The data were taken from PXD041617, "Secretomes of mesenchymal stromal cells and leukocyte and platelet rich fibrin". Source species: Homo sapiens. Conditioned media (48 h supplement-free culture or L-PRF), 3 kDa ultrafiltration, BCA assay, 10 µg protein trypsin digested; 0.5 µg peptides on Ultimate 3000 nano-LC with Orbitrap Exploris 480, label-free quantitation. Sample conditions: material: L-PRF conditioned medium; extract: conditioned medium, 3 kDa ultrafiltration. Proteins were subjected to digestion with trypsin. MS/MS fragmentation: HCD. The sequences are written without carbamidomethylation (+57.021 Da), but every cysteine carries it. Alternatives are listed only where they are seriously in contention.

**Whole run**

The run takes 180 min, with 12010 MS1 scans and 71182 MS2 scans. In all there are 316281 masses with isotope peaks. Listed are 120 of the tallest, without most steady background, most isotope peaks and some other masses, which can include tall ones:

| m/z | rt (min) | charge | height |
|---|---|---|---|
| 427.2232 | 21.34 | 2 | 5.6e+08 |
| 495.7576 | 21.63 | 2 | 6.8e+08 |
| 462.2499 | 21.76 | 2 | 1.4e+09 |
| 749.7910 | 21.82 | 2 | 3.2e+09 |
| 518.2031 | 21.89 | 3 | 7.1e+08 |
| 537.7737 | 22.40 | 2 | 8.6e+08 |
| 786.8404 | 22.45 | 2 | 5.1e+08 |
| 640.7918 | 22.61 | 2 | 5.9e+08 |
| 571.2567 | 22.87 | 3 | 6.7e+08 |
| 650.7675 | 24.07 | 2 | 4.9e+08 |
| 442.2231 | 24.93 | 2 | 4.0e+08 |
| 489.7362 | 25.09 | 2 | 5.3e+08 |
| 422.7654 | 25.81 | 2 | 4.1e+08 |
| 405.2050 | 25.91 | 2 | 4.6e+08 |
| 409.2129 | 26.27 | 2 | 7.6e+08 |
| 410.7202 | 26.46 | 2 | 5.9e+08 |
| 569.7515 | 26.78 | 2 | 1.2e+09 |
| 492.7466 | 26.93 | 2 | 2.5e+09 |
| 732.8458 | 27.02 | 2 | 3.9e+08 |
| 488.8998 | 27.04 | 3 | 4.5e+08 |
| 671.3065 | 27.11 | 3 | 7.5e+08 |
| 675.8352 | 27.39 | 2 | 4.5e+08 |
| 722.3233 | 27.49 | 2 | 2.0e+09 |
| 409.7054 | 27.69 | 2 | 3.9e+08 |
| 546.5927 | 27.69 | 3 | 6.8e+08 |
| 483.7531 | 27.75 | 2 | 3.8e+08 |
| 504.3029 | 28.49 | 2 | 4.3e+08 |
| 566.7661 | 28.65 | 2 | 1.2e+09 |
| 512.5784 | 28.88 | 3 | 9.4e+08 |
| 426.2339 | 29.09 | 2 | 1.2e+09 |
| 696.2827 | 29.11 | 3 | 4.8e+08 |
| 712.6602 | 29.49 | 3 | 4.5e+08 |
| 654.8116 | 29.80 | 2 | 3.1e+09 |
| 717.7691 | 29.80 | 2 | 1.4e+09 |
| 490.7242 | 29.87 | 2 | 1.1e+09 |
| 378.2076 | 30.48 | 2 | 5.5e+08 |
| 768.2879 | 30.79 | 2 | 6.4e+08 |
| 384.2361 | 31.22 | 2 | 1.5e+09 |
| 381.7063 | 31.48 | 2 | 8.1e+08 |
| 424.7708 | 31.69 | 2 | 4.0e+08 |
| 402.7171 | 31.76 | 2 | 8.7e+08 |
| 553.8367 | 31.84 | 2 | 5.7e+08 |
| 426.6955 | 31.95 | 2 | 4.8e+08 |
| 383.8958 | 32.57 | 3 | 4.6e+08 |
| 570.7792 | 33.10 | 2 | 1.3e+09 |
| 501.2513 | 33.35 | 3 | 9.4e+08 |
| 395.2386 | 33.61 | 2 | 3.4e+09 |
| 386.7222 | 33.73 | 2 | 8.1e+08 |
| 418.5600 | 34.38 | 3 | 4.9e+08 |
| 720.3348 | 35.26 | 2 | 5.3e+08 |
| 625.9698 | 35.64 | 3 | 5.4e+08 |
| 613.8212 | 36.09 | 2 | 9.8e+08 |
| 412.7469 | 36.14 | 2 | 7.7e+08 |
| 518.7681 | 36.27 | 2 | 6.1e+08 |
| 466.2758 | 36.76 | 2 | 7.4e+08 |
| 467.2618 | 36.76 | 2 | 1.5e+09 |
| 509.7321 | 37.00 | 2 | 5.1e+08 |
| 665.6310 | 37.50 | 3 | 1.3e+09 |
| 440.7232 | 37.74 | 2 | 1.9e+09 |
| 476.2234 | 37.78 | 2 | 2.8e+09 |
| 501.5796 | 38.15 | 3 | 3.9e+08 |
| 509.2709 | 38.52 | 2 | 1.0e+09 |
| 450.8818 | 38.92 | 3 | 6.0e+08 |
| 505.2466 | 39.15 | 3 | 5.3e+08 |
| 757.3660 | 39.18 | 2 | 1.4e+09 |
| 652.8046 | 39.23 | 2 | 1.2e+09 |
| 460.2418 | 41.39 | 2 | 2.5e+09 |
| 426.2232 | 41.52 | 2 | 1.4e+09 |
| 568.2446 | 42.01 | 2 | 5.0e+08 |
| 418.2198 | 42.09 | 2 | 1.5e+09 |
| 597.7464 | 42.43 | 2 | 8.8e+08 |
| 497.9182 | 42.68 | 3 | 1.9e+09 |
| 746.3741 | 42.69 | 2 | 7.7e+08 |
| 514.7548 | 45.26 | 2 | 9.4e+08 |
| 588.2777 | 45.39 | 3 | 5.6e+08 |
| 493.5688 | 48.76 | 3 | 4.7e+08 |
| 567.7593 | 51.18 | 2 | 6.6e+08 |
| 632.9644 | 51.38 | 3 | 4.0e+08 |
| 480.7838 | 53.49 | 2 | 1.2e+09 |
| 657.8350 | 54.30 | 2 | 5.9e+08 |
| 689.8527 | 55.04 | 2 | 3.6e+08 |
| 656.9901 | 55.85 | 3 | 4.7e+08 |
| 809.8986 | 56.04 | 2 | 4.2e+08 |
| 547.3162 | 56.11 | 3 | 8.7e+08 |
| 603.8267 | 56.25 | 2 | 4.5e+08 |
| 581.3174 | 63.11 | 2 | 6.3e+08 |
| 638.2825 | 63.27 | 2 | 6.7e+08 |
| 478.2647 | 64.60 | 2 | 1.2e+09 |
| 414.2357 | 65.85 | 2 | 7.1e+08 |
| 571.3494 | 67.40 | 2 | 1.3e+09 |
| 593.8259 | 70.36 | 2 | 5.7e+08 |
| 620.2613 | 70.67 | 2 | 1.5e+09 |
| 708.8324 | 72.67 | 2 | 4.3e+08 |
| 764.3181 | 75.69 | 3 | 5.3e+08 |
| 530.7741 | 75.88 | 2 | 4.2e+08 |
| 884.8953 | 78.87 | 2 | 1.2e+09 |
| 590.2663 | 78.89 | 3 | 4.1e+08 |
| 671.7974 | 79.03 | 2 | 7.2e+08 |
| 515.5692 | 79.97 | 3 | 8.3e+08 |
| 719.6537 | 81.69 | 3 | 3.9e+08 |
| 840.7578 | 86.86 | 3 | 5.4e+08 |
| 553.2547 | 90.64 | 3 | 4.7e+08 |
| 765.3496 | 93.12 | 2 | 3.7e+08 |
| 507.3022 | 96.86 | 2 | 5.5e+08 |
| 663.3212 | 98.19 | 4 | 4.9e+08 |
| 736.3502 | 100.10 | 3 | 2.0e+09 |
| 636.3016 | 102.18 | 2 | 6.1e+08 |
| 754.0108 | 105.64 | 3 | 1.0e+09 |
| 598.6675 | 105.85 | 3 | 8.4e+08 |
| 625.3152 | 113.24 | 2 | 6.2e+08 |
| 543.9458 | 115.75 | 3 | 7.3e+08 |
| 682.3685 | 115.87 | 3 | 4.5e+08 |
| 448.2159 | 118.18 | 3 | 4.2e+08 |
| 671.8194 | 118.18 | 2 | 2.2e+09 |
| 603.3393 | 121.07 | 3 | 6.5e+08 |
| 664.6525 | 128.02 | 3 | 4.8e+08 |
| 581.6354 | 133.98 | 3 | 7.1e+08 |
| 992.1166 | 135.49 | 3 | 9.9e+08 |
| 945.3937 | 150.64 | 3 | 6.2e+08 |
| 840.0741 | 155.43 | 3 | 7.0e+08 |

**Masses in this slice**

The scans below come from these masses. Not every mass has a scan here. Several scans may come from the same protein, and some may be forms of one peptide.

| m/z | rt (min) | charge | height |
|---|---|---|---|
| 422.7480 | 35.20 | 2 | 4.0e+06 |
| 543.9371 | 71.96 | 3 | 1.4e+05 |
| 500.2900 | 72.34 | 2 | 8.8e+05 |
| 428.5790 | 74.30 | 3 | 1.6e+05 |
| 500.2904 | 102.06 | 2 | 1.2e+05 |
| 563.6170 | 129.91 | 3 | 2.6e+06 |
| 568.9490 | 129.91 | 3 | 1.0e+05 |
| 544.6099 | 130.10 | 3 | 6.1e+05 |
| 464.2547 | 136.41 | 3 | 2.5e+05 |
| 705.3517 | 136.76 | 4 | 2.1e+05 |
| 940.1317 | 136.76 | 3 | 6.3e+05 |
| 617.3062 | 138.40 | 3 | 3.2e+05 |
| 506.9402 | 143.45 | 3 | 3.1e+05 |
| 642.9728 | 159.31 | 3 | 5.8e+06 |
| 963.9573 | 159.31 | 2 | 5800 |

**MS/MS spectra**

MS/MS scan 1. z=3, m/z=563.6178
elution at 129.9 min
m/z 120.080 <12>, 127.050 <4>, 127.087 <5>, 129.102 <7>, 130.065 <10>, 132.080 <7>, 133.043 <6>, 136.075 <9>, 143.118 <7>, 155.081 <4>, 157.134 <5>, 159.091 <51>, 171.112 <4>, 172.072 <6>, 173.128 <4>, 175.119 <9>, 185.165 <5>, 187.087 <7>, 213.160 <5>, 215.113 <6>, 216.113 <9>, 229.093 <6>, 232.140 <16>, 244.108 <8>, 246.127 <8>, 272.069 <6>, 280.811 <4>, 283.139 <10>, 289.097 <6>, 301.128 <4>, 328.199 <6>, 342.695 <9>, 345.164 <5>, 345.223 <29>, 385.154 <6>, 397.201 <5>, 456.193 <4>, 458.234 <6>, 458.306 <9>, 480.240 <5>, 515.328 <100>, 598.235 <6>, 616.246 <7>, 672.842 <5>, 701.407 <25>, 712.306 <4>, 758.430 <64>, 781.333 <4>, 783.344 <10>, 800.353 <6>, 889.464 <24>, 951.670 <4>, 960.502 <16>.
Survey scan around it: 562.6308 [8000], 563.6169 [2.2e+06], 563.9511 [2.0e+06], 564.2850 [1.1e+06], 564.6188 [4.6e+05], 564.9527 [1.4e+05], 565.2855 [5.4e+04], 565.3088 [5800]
Peptide matches: {"GNGVQCLAMGWGLLGR": "firm"}
From: Neutrophil elastase (ELANE, P08246)
Peak identities: 515.328 is y5, 758.430 is y7, 159.091 is imm. W, 345.223 is y3, 701.407 is y6, 889.464 is y8, 232.140 is y2, 960.502 is y9, 783.344 is b8-NH3, 458.306 is y4, 216.113 is int. GW-CO, 342.695 is y6-NH3²⁺, 175.119 is y1, 244.108 is int. GW, 143.118 is int. GL-CO, 616.246 is b6, 289.097 is int. QC, 229.093 is b3, 328.199 is y3-NH3, 598.235 is b6-H2O, 133.043 is imm. C(cam), 215.113 is y2-NH3, 172.072 is b2, 301.128 is int. GWG, 712.306 is b7-NH3, 171.112 is int. GL

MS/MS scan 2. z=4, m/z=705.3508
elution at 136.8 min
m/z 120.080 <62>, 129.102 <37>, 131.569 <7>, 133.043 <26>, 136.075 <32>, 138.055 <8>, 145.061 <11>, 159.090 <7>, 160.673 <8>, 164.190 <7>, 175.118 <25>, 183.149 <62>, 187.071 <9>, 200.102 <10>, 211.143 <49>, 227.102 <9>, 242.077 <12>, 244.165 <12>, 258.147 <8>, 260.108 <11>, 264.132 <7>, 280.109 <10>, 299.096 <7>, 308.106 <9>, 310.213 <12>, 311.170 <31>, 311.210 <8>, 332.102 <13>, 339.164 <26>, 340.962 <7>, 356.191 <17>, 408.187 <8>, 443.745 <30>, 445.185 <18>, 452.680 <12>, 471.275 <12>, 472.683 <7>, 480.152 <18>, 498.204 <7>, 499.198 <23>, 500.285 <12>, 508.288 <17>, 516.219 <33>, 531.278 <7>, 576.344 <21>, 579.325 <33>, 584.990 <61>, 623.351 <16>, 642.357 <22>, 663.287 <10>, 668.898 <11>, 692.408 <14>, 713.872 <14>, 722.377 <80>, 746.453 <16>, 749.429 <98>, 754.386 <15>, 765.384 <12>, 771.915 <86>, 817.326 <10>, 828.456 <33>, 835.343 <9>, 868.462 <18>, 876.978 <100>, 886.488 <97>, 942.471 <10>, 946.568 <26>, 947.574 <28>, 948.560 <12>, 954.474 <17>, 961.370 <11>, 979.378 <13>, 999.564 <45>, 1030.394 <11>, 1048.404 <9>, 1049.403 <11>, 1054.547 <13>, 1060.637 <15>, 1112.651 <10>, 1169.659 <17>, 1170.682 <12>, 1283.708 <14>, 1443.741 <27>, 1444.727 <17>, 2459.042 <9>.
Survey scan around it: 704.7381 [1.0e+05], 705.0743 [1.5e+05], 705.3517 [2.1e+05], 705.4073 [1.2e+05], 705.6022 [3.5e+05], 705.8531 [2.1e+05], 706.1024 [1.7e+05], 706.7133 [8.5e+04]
Peptide matches: {"QAGVCFGDSGSPLVCNGLIHGIASFVR": "firm"}
From: Neutrophil elastase (ELANE, P08246)
Peak identities: 876.978 is y16²⁺, 749.429 is y7, 886.488 is y8, 771.915 is y14²⁺, 722.377 is y13²⁺, 120.080 is imm. F, 183.149 is int. PL-CO, 584.990 is y16³⁺, 211.143 is int. PL, 999.564 is y9, 579.325 is y5, 516.219 is b5, 828.456 is y15²⁺, 443.745 is y8²⁺, 1443.741 is y13, 339.164 is b4-NH3, 133.043 is imm. C(cam), 175.118 is y1, 499.198 is b5-NH3, 642.357 is y12²⁺, 576.344 is y11-H2O²⁺, 445.185 is int. CNGL, 480.152 is int. CFGD, 868.462 is y8-H2O, 508.288 is y4, 1169.659 is y11, 356.191 is b4, 1283.708 is y12, 692.408 is y6, 713.872 is y13-NH3²⁺, 979.378 is b10, 332.102 is int. CNG, 310.213 is int. PLV, 500.285 is y9²⁺, 1049.403 is b11-NH3, 260.108 is int. VC, 145.061 is int. SG, 961.370 is b10-H2O, 817.326 is b8-H2O, 663.287 is b6, 200.102 is b2, 280.109 is int. CF-CO, 1112.651 is y10, 1048.404 is b11-H2O, 835.343 is b8, 308.106 is int. CF, 498.204 is b5-H2O

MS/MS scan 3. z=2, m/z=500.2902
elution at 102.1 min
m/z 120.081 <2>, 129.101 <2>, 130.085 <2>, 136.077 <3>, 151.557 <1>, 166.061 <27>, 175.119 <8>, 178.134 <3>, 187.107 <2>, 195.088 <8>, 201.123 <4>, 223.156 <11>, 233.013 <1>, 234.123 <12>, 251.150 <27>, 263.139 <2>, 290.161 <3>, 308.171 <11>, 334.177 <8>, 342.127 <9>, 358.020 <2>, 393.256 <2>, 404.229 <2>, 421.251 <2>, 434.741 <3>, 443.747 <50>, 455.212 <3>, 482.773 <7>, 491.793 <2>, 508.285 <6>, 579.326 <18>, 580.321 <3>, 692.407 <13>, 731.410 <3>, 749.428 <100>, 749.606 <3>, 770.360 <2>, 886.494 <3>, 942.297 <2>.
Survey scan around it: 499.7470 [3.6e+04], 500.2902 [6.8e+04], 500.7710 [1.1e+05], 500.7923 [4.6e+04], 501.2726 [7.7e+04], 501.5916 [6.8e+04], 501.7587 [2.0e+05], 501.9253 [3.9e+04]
Compared with scan 2, the neutral mass is about 1818.81 Da lighter. The peaks in common include that scan's y1, y4, y6, y7, y8 and y8²⁺.
Peptide matches: {"IHGIASFVR": "firm"}
From: Neutrophil elastase (ELANE, P08246)
Peak identities: 749.428 is y7, 443.747 is y8²⁺, 251.150 is b2, 579.326 is b6, 692.407 is y6, 223.156 is a2, 308.171 is b3, 175.119 is y1, 334.177 is int. SFV, 195.088 is int. HG, 508.285 is y4, 290.161 is b6²⁺, 886.494 is y8, 434.741 is y8-H2O²⁺, 731.410 is y7-H2O, 120.081 is imm. F, 421.251 is b4, 404.229 is y3-NH3

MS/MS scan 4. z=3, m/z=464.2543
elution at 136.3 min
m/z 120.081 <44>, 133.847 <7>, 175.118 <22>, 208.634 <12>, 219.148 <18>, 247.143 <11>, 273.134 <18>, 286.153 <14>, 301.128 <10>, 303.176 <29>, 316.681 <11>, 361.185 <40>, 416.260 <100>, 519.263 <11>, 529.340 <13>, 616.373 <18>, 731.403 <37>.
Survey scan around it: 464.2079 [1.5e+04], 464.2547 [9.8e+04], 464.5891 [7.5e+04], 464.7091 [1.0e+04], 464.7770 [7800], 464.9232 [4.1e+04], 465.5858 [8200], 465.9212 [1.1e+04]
Peptide matches: {"FVNWIDSIIQR": "firm"}
From: Neutrophil elastase (ELANE, P08246)
Peak identities: 416.260 is y3, 120.081 is imm. F, 361.185 is b3, 731.403 is y6, 303.176 is y2, 175.118 is y1, 219.148 is a2, 273.134 is int. NW-CO, 616.373 is y5, 286.153 is y2-NH3, 529.340 is y4, 208.634 is y3²⁺, 247.143 is b2, 301.128 is int. NW

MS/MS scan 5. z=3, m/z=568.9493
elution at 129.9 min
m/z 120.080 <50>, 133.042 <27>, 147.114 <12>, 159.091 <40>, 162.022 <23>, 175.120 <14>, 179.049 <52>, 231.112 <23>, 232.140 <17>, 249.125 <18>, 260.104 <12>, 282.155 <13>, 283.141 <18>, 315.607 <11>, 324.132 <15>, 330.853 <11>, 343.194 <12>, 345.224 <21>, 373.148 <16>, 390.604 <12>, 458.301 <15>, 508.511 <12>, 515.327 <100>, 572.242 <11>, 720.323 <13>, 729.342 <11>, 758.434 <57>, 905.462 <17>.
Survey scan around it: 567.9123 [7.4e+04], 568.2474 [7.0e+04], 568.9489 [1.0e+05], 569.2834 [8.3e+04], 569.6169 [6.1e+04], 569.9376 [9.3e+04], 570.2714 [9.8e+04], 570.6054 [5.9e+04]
Against scan 1, this peptide measures about 15.99 Da heavier. Recurring here: that scan's y1, y2, y3, y4, y5 and y7. Moved by the same mass: scan 1's y8 to 905.462.
Peptide matches: {"GNGVQCLAM(+15.99)GWGLLGR": "firm"}
From: Neutrophil elastase (ELANE, P08246)
Peak identities: 515.327 is y5, 758.434 is y7, 159.091 is imm. W, 133.042 is imm. C(cam), 345.224 is y3, 232.140 is y2, 905.462 is y8, 458.301 is y4, 175.120 is y1, 729.342 is b7

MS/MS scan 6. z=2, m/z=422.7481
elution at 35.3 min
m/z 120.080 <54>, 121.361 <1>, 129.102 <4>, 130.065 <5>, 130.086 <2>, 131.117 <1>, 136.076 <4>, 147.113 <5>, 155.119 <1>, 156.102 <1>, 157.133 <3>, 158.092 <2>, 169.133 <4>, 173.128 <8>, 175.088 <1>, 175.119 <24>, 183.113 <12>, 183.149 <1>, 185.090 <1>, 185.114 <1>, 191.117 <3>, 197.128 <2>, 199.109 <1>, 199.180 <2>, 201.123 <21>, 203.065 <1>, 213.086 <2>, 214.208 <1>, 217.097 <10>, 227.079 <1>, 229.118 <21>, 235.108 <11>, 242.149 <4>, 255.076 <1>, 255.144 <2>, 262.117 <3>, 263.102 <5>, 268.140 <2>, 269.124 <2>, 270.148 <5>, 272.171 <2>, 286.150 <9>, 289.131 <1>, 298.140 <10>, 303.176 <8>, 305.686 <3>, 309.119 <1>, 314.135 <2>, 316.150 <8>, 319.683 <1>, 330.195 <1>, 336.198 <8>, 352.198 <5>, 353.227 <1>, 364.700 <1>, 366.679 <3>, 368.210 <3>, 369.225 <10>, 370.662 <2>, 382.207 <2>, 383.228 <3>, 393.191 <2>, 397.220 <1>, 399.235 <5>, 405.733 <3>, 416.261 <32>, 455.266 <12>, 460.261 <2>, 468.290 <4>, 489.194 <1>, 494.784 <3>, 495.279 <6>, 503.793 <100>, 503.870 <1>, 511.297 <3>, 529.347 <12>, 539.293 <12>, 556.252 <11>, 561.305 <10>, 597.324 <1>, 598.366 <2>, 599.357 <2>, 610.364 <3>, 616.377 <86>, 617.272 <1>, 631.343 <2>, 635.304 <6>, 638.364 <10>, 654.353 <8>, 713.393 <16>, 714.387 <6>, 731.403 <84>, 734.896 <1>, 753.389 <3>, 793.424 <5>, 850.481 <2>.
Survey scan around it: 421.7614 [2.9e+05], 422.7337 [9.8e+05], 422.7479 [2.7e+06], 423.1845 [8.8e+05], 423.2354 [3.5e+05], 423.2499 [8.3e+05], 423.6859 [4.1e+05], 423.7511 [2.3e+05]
Compared with scan 4, this peptide measures about 546.26 Da lighter. Shared peaks include that scan's y1, y2, y3, y4, y5 and y6.
Peptide matches: {"IDSIIQR": "firm"}
From: Neutrophil elastase (ELANE, P08246) (or a close relative)
Peak identities: 616.377 is y5, 731.403 is y6, 416.261 is y3, 175.119 is y1, 201.123 is a2, 229.118 is b2, 713.393 is y6-H2O, 529.347 is y4, 298.140 is b3-H2O, 286.150 is y2-NH3, 316.150 is b3, 303.176 is y2, 399.235 is y3-NH3, 242.149 is int. IQ, 158.092 is y1-NH3, 598.366 is y5-H2O, 203.065 is int. DS

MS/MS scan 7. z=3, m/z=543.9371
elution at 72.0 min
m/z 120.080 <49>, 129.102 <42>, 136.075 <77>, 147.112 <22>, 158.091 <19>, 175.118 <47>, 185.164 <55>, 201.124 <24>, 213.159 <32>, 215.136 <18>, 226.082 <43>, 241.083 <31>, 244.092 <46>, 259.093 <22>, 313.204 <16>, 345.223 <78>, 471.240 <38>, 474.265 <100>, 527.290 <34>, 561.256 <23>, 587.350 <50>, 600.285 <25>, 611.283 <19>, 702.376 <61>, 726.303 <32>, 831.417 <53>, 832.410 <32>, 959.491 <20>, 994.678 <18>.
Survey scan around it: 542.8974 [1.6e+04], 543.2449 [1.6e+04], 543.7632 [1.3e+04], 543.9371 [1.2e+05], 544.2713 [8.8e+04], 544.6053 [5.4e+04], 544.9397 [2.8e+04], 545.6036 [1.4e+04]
Peptide matches: {"IVEEEAQEDLEGLR": "firm"}
From: Apolipoprotein B receptor (APOBR, Q0VD83)
Peak identities: 474.265 is y4, 345.223 is y3, 702.376 is y6, 185.164 is a2, 831.417 is y7, 587.350 is y5, 175.118 is y1, 471.240 is b4, 213.159 is b2, 241.083 is int. EE-H2O, 600.285 is b5, 259.093 is int. EE, 158.091 is y1-NH3

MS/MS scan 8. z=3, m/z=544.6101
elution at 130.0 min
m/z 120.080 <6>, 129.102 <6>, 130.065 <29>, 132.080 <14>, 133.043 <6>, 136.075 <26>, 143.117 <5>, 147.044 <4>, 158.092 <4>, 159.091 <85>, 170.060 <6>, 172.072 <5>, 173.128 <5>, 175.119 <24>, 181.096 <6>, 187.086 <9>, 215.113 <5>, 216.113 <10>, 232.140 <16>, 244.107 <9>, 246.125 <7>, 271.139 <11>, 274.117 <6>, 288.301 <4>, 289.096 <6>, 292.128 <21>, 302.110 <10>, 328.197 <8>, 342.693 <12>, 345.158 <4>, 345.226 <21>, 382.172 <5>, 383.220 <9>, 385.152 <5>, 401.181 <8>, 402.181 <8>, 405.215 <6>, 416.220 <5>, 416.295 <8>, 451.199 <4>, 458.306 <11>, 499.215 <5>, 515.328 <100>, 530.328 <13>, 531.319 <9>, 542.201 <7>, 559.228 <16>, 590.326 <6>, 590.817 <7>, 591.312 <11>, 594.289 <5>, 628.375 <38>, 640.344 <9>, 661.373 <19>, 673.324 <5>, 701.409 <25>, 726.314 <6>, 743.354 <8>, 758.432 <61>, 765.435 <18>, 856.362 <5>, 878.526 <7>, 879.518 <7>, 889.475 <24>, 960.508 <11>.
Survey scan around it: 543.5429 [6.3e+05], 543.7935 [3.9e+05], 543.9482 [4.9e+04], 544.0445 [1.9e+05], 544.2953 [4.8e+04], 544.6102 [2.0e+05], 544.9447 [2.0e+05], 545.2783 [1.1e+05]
Against scan 1, the neutral mass is about 57.02 Da lighter. The peaks in common include scan 1's y2, y3, y4, y5, y6, y7, y8 and y9. Shifted by that mass: that scan's b3 to 172.072 (b2 here), b6 to 559.228 (b5 here).
Peptide matches: {"NGVQCLAMGWGLLGR": "firm"}
From: Neutrophil elastase (ELANE, P08246)
Peak identities: 515.328 is y5, 159.091 is imm. W, 758.432 is y7, 701.409 is y6, 175.119 is y1, 889.475 is y8, 345.226 is y3, 559.228 is b5, 232.140 is y2, 342.693 is y6-NH3²⁺, 458.306 is y4, 960.508 is y9, 271.139 is b3, 216.113 is int. GW-CO, 244.107 is int. GW, 402.181 is int. QCL, 328.197 is y3-NH3, 743.354 is b7, 542.201 is b5-NH3, 726.314 is b7-NH3, 289.096 is int. QC, 133.043 is imm. C(cam), 382.172 is b4-NH3, 172.072 is b2, 215.113 is y2-NH3, 345.158 is int. CLA, 158.092 is y1-NH3

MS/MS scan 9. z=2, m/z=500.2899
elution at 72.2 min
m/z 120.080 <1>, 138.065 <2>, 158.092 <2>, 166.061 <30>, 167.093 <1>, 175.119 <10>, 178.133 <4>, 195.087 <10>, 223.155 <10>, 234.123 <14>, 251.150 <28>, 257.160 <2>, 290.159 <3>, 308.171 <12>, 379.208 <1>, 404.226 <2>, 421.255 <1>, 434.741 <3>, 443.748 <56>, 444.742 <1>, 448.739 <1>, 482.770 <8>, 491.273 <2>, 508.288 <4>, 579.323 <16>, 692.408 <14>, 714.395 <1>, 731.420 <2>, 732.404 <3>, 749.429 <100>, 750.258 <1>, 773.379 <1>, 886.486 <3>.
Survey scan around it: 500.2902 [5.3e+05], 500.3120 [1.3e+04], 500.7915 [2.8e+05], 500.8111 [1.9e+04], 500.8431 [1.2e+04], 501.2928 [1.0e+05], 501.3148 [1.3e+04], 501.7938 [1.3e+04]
Same precursor as scan 3, but 30 min earlier. Shared peaks include scan 3's b4, b6, y1, y4, y6, y7, y8 and y8²⁺.
Peptide matches: {"IHGIASFVR": "firm"}
From: Neutrophil elastase (ELANE, P08246)
Peak identities: 749.429 is y7, 443.748 is y8²⁺, 251.150 is b2, 579.323 is b6, 692.408 is y6, 308.171 is b3, 223.155 is a2, 175.119 is y1, 195.087 is int. HG, 508.288 is y4, 732.404 is y7-NH3, 290.159 is b3-H2O, 434.741 is y8-H2O²⁺, 886.486 is y8, 257.160 is y2-NH3, 731.420 is y7-H2O, 404.226 is y3-NH3, 158.092 is y1-NH3, 421.255 is b4, 120.080 is imm. F, 379.208 is int. HGIA, 167.093 is int. HG-CO

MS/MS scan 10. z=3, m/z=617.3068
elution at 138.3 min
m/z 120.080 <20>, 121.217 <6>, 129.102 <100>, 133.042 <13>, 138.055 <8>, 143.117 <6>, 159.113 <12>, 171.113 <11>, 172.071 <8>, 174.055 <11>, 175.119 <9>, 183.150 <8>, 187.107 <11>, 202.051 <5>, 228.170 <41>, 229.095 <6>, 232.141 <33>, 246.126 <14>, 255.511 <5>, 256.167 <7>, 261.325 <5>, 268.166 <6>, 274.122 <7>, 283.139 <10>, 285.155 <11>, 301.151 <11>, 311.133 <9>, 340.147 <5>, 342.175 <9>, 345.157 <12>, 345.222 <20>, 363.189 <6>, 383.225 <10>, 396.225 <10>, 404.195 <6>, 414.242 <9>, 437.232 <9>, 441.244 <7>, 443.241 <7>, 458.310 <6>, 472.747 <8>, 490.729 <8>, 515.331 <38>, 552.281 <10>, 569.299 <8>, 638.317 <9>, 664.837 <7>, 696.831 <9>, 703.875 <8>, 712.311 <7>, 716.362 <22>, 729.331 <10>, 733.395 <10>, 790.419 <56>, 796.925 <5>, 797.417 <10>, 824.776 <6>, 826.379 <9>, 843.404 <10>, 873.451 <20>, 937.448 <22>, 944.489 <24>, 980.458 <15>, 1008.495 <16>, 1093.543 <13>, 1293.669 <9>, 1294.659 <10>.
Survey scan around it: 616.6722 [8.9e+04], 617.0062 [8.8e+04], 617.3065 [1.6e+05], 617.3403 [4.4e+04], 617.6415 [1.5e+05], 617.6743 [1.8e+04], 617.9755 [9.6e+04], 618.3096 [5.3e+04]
Compared with scan 5, the neutral mass is about 145.07 Da heavier. Recurring here: that scan's y1, y2, y3, y4 and y5.
Peptide matches: {"LGNGVQCLAM(+15.99)GW(+31.99)GLLGR": "good"}
From: Neutrophil elastase (ELANE, P08246)
Peak identities: 790.419 is y7, 515.331 is y5, 232.141 is y2, 944.489 is y9-CH4SO, 716.362 is y6-NH3, 937.448 is y8, 873.451 is y8-CH4SO, 345.222 is y3, 1008.495 is y9, 133.042 is imm. C(cam), 345.157 is int. CLA, 285.155 is b3, 171.113 is b2, 729.331 is b7, 552.281 is b6-NH3, 733.395 is y6, 342.175 is b4, 175.119 is y1, 696.831 is y12-NH3²⁺, 569.299 is b6, 441.244 is b5, 712.311 is b7-NH3, 458.310 is y4, 143.117 is a2

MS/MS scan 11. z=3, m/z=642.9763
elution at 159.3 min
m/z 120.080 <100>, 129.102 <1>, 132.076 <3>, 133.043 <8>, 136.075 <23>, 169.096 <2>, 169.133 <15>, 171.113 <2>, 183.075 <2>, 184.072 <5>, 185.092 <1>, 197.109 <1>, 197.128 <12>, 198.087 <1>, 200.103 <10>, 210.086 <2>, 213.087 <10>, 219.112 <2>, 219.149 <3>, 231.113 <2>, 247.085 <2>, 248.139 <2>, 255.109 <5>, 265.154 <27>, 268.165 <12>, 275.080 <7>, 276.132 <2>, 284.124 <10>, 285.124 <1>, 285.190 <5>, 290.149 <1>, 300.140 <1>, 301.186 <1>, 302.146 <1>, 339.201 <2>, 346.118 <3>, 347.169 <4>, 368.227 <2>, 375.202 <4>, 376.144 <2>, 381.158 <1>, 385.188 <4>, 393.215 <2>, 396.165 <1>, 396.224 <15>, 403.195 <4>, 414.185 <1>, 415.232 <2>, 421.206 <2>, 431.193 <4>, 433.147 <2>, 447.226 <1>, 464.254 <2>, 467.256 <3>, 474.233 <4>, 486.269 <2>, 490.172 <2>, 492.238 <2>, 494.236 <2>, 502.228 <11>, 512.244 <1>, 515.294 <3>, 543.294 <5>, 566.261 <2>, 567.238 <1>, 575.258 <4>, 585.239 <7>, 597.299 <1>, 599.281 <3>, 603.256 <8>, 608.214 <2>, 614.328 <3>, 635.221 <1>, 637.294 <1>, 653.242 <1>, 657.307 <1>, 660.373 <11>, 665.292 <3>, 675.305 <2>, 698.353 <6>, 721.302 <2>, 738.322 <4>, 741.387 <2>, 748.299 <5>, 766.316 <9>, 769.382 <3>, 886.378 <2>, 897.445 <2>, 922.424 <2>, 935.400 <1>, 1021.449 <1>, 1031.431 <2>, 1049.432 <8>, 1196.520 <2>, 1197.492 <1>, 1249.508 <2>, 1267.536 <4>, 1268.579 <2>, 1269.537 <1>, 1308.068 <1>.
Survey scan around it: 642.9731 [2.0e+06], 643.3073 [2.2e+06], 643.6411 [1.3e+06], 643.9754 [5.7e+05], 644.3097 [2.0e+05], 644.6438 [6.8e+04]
Peptide matches: {"GGCASGLYPDAFAPVAQFV": "firm"}
From: Neutrophil elastase (ELANE, P08246)
Peak identities: 120.080 is imm. F, 265.154 is y2, 136.075 is imm. Y, 169.133 is int. PV-CO, 396.224 is int. PVAQ, 197.128 is int. PV, 268.165 is int. APV, 502.228 is int. PDAFA, 660.373 is y6, 213.087 is int. PD, 200.103 is int. AQ, 284.124 is int. PDA, 766.316 is b8, 603.256 is b7, 1049.432 is b11, 133.043 is imm. C(cam), 275.080 is b3, 585.239 is b7-H2O, 543.294 is int. PVAQF, 748.299 is b8-H2O, 431.193 is int. PDAF, 575.258 is a7, 1267.536 is b13, 375.202 is y3-H2O, 738.322 is a8, 347.169 is int. AQF, 346.118 is b4, 599.281 is int. PDAFAP, 490.172 is b6, 433.147 is b5, 169.096 is int. AP, 247.085 is a3, 339.201 is int. APVA, 1031.431 is b11-H2O, 248.139 is int. QF-CO, 171.113 is int. GL, 1196.520 is b12, 415.232 is int. FAPV, 219.112 is int. AF, 421.206 is int. SGLY, 393.215 is y3, 464.254 is y4, 276.132 is int. QF, 637.294 is p-NH3³⁺, 447.226 is y4-NH3, 185.092 is int. PD-CO, 290.149 is int. AFA

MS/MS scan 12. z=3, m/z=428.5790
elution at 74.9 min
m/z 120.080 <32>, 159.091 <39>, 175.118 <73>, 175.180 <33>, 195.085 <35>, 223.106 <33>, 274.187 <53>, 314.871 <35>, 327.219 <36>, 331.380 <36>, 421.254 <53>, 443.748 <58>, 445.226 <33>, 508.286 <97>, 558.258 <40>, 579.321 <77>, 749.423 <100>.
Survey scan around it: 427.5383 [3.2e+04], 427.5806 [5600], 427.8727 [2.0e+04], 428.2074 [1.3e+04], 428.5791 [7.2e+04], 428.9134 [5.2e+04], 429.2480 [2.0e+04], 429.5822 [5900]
Relative to scan 3, this peptide measures about 284.15 Da heavier. Recurring here: scan 3's y1, y4, y7 and y8²⁺.
Peptide matches: {"NGLIHGIASFVR": "firm"}
From: Neutrophil elastase (ELANE, P08246)
Peak identities: 749.423 is y7, 508.286 is y4, 579.321 is y5, 175.118 is y1, 443.748 is y8²⁺, 274.187 is y2, 421.254 is y3, 195.085 is int. HG, 120.080 is imm. F

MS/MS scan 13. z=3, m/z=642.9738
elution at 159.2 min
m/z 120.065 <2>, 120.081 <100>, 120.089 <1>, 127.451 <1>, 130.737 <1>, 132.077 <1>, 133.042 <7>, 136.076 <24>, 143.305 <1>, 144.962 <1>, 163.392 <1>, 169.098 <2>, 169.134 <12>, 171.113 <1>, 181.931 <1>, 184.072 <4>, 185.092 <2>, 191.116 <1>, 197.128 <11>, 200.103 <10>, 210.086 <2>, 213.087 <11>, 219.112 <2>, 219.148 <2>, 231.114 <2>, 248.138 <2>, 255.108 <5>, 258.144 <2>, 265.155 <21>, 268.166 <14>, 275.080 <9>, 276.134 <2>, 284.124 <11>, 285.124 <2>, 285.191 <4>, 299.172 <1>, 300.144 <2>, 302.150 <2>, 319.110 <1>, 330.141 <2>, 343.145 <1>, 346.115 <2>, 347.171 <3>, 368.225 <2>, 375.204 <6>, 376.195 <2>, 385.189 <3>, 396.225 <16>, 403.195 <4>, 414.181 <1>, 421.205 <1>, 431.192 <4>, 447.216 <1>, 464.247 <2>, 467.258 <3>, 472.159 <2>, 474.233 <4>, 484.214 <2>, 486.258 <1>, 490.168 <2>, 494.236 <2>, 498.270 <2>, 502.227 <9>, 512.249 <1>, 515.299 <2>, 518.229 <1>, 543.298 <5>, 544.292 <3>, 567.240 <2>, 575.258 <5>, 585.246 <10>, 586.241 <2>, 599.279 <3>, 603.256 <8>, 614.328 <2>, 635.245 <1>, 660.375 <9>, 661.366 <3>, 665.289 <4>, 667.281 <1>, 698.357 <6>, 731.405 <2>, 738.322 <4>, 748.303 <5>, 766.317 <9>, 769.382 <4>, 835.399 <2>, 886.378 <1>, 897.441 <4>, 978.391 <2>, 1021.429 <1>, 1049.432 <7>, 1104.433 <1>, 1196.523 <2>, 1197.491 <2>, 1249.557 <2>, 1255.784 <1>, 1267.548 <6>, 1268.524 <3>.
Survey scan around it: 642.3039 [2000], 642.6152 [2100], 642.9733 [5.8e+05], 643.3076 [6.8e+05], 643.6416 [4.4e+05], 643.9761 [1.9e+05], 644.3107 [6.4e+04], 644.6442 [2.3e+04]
Same precursor as scan 11 and at about the same time. The peaks in common include scan 11's b7, b8, b11, b12, b13, y2, y4 and y6.
Peptide matches: {"GGCASGLYPDAFAPVAQFV": "firm"}
From: Neutrophil elastase (ELANE, P08246)
Peak identities: 120.081 is imm. F, 136.076 is imm. Y, 265.155 is y2, 396.225 is int. PVAQ, 268.166 is int. APV, 169.134 is int. PV-CO, 197.128 is int. PV, 284.124 is int. PDA, 213.087 is int. PD, 200.103 is int. AQ, 585.246 is b7-H2O, 502.227 is int. PDAFA, 660.375 is y6, 766.317 is b8, 275.080 is b3, 603.256 is b7, 133.042 is imm. C(cam), 1049.432 is b11, 1267.548 is b13, 375.204 is y3-H2O, 748.303 is b8-H2O, 575.258 is a7, 431.192 is int. PDAF, 738.322 is a8, 347.171 is int. AQF, 599.279 is int. PDAFAP, 1196.523 is b12, 346.115 is b4, 490.168 is b6, 472.159 is b6-H2O, 258.144 is int. SGL, 219.112 is int. AF, 731.405 is y7, 276.134 is int. QF, 248.138 is int. QF-CO, 464.247 is y4, 978.391 is b10, 169.098 is int. AP, 185.092 is int. PD-CO, 421.205 is int. SGLY, 191.116 is int. AF-CO, 447.216 is y4-NH3, 299.172 is int. VAQ, 171.113 is int. GL

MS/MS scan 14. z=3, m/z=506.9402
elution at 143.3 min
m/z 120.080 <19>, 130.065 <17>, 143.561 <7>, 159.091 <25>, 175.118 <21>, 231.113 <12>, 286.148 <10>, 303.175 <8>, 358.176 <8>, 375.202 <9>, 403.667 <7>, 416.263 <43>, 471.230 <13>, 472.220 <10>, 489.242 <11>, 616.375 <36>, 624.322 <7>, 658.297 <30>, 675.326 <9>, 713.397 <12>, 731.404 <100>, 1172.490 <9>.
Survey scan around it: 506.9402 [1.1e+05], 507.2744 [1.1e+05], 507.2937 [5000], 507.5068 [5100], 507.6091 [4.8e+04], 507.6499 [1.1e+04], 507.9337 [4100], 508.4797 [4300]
Relative to scan 4, this peptide measures about 128.06 Da heavier. The peaks in common include scan 4's y1, y2, y3, y5 and y6. Moved by the same mass: scan 4's b2 to 375.202 (b3 here), b3 to 489.242 (b4 here).
Peptide matches: {"QFVNWIDSIIQR": "firm"}
From: Neutrophil elastase (ELANE, P08246)
Peak identities: 731.404 is y6, 416.263 is y3, 616.375 is y5, 658.297 is b5-NH3, 159.091 is imm. W, 175.118 is y1, 120.080 is imm. F, 471.230 is b4-H2O, 713.397 is y6-H2O, 489.242 is b4, 286.148 is y2-NH3, 472.220 is b4-NH3, 675.326 is b5, 375.202 is b3, 303.175 is y2, 358.176 is b3-NH3

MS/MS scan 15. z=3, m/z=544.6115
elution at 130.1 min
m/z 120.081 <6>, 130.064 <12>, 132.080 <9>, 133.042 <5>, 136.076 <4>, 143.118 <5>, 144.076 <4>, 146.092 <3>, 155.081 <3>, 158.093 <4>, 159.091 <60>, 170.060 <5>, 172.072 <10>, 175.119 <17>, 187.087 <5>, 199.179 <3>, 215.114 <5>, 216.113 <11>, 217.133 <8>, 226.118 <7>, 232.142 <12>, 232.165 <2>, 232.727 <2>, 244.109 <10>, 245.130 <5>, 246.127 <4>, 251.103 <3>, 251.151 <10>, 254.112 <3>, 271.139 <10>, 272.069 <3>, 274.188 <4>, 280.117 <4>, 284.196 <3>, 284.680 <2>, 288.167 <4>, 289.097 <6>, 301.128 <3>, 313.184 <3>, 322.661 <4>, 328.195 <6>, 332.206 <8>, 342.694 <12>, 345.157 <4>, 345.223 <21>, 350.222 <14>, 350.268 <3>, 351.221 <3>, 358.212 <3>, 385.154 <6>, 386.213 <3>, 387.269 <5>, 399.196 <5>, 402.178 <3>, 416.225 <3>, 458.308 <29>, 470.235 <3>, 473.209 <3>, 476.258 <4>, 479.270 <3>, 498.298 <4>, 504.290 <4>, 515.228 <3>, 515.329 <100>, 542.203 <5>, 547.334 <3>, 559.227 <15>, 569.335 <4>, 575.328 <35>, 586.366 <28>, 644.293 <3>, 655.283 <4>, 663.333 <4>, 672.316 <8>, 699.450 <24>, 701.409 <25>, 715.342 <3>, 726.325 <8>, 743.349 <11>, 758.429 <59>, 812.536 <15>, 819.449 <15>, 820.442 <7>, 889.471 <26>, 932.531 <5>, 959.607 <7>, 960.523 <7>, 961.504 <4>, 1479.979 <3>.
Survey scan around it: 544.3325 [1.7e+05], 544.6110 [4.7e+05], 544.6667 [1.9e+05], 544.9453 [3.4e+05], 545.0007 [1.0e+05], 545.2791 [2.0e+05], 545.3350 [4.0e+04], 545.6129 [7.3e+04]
The same precursor as scan 8 and at about the same time. The peaks in common include that scan's y1, y2, y3, y4, y5, y6, y7 and y8.
Peptide matches: {"NGVQCLAMGWGLLGR": "firm"}
From: Neutrophil elastase (ELANE, P08246)
Peak identities: 515.329 is y5, 159.091 is imm. W, 758.429 is y7, 458.308 is y4, 889.471 is y8, 701.409 is y6, 345.223 is y3, 175.119 is y1, 559.227 is b5, 342.694 is y6-NH3²⁺, 232.142 is y2, 216.113 is int. GW-CO, 743.349 is b7, 244.109 is int. GW, 172.072 is b2, 271.139 is b3, 672.316 is b6, 726.325 is b7-NH3, 289.097 is int. QC, 328.195 is y3-NH3, 542.203 is b5-NH3, 133.042 is imm. C(cam), 215.114 is y2-NH3, 399.196 is b4, 498.298 is y5-NH3, 655.283 is b6-NH3, 158.093 is y1-NH3, 144.076 is a2, 345.157 is int. CLA, 402.178 is int. QCL, 301.128 is int. GWG, 254.112 is b3-NH3, 284.196 is int. GLL

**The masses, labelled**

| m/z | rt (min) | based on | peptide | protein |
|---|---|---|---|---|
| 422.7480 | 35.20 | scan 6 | IDSIIQR | ELANE (or a close relative) |
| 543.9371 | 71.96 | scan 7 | IVEEEAQEDLEGLR | APOBR |
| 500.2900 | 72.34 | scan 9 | IHGIASFVR | ELANE |
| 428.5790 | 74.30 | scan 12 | NGLIHGIASFVR | ELANE |
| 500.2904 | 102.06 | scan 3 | IHGIASFVR | ELANE |
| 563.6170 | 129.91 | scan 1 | GNGVQCLAMGWGLLGR | ELANE |
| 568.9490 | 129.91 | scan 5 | GNGVQCLAM(+15.99)GWGLLGR | ELANE |
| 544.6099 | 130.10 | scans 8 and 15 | NGVQCLAMGWGLLGR | ELANE |
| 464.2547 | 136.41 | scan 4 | FVNWIDSIIQR | ELANE |
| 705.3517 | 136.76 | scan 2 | QAGVCFGDSGSPLVCNGLIHGIASFVR | ELANE |
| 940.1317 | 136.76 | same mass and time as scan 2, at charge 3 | QAGVCFGDSGSPLVCNGLIHGIASFVR | ELANE |
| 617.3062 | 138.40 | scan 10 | LGNGVQCLAM(+15.99)GW(+31.99)GLLGR | ELANE |
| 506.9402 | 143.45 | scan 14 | QFVNWIDSIIQR | ELANE |
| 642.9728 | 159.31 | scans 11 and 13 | GGCASGLYPDAFAPVAQFV | ELANE |
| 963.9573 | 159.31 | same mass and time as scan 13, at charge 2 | GGCASGLYPDAFAPVAQFV | ELANE |

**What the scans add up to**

- Scans 1, 2, 3, 4, 5, 6, 8, 9, 10, 11, 12, 13, 14 and 15: 10 peptides of Neutrophil elastase (ELANE, P08246). These scans cover residues 145-161 and 194-248 of its 267 residues. 1 of the peptides could also come from a close relative.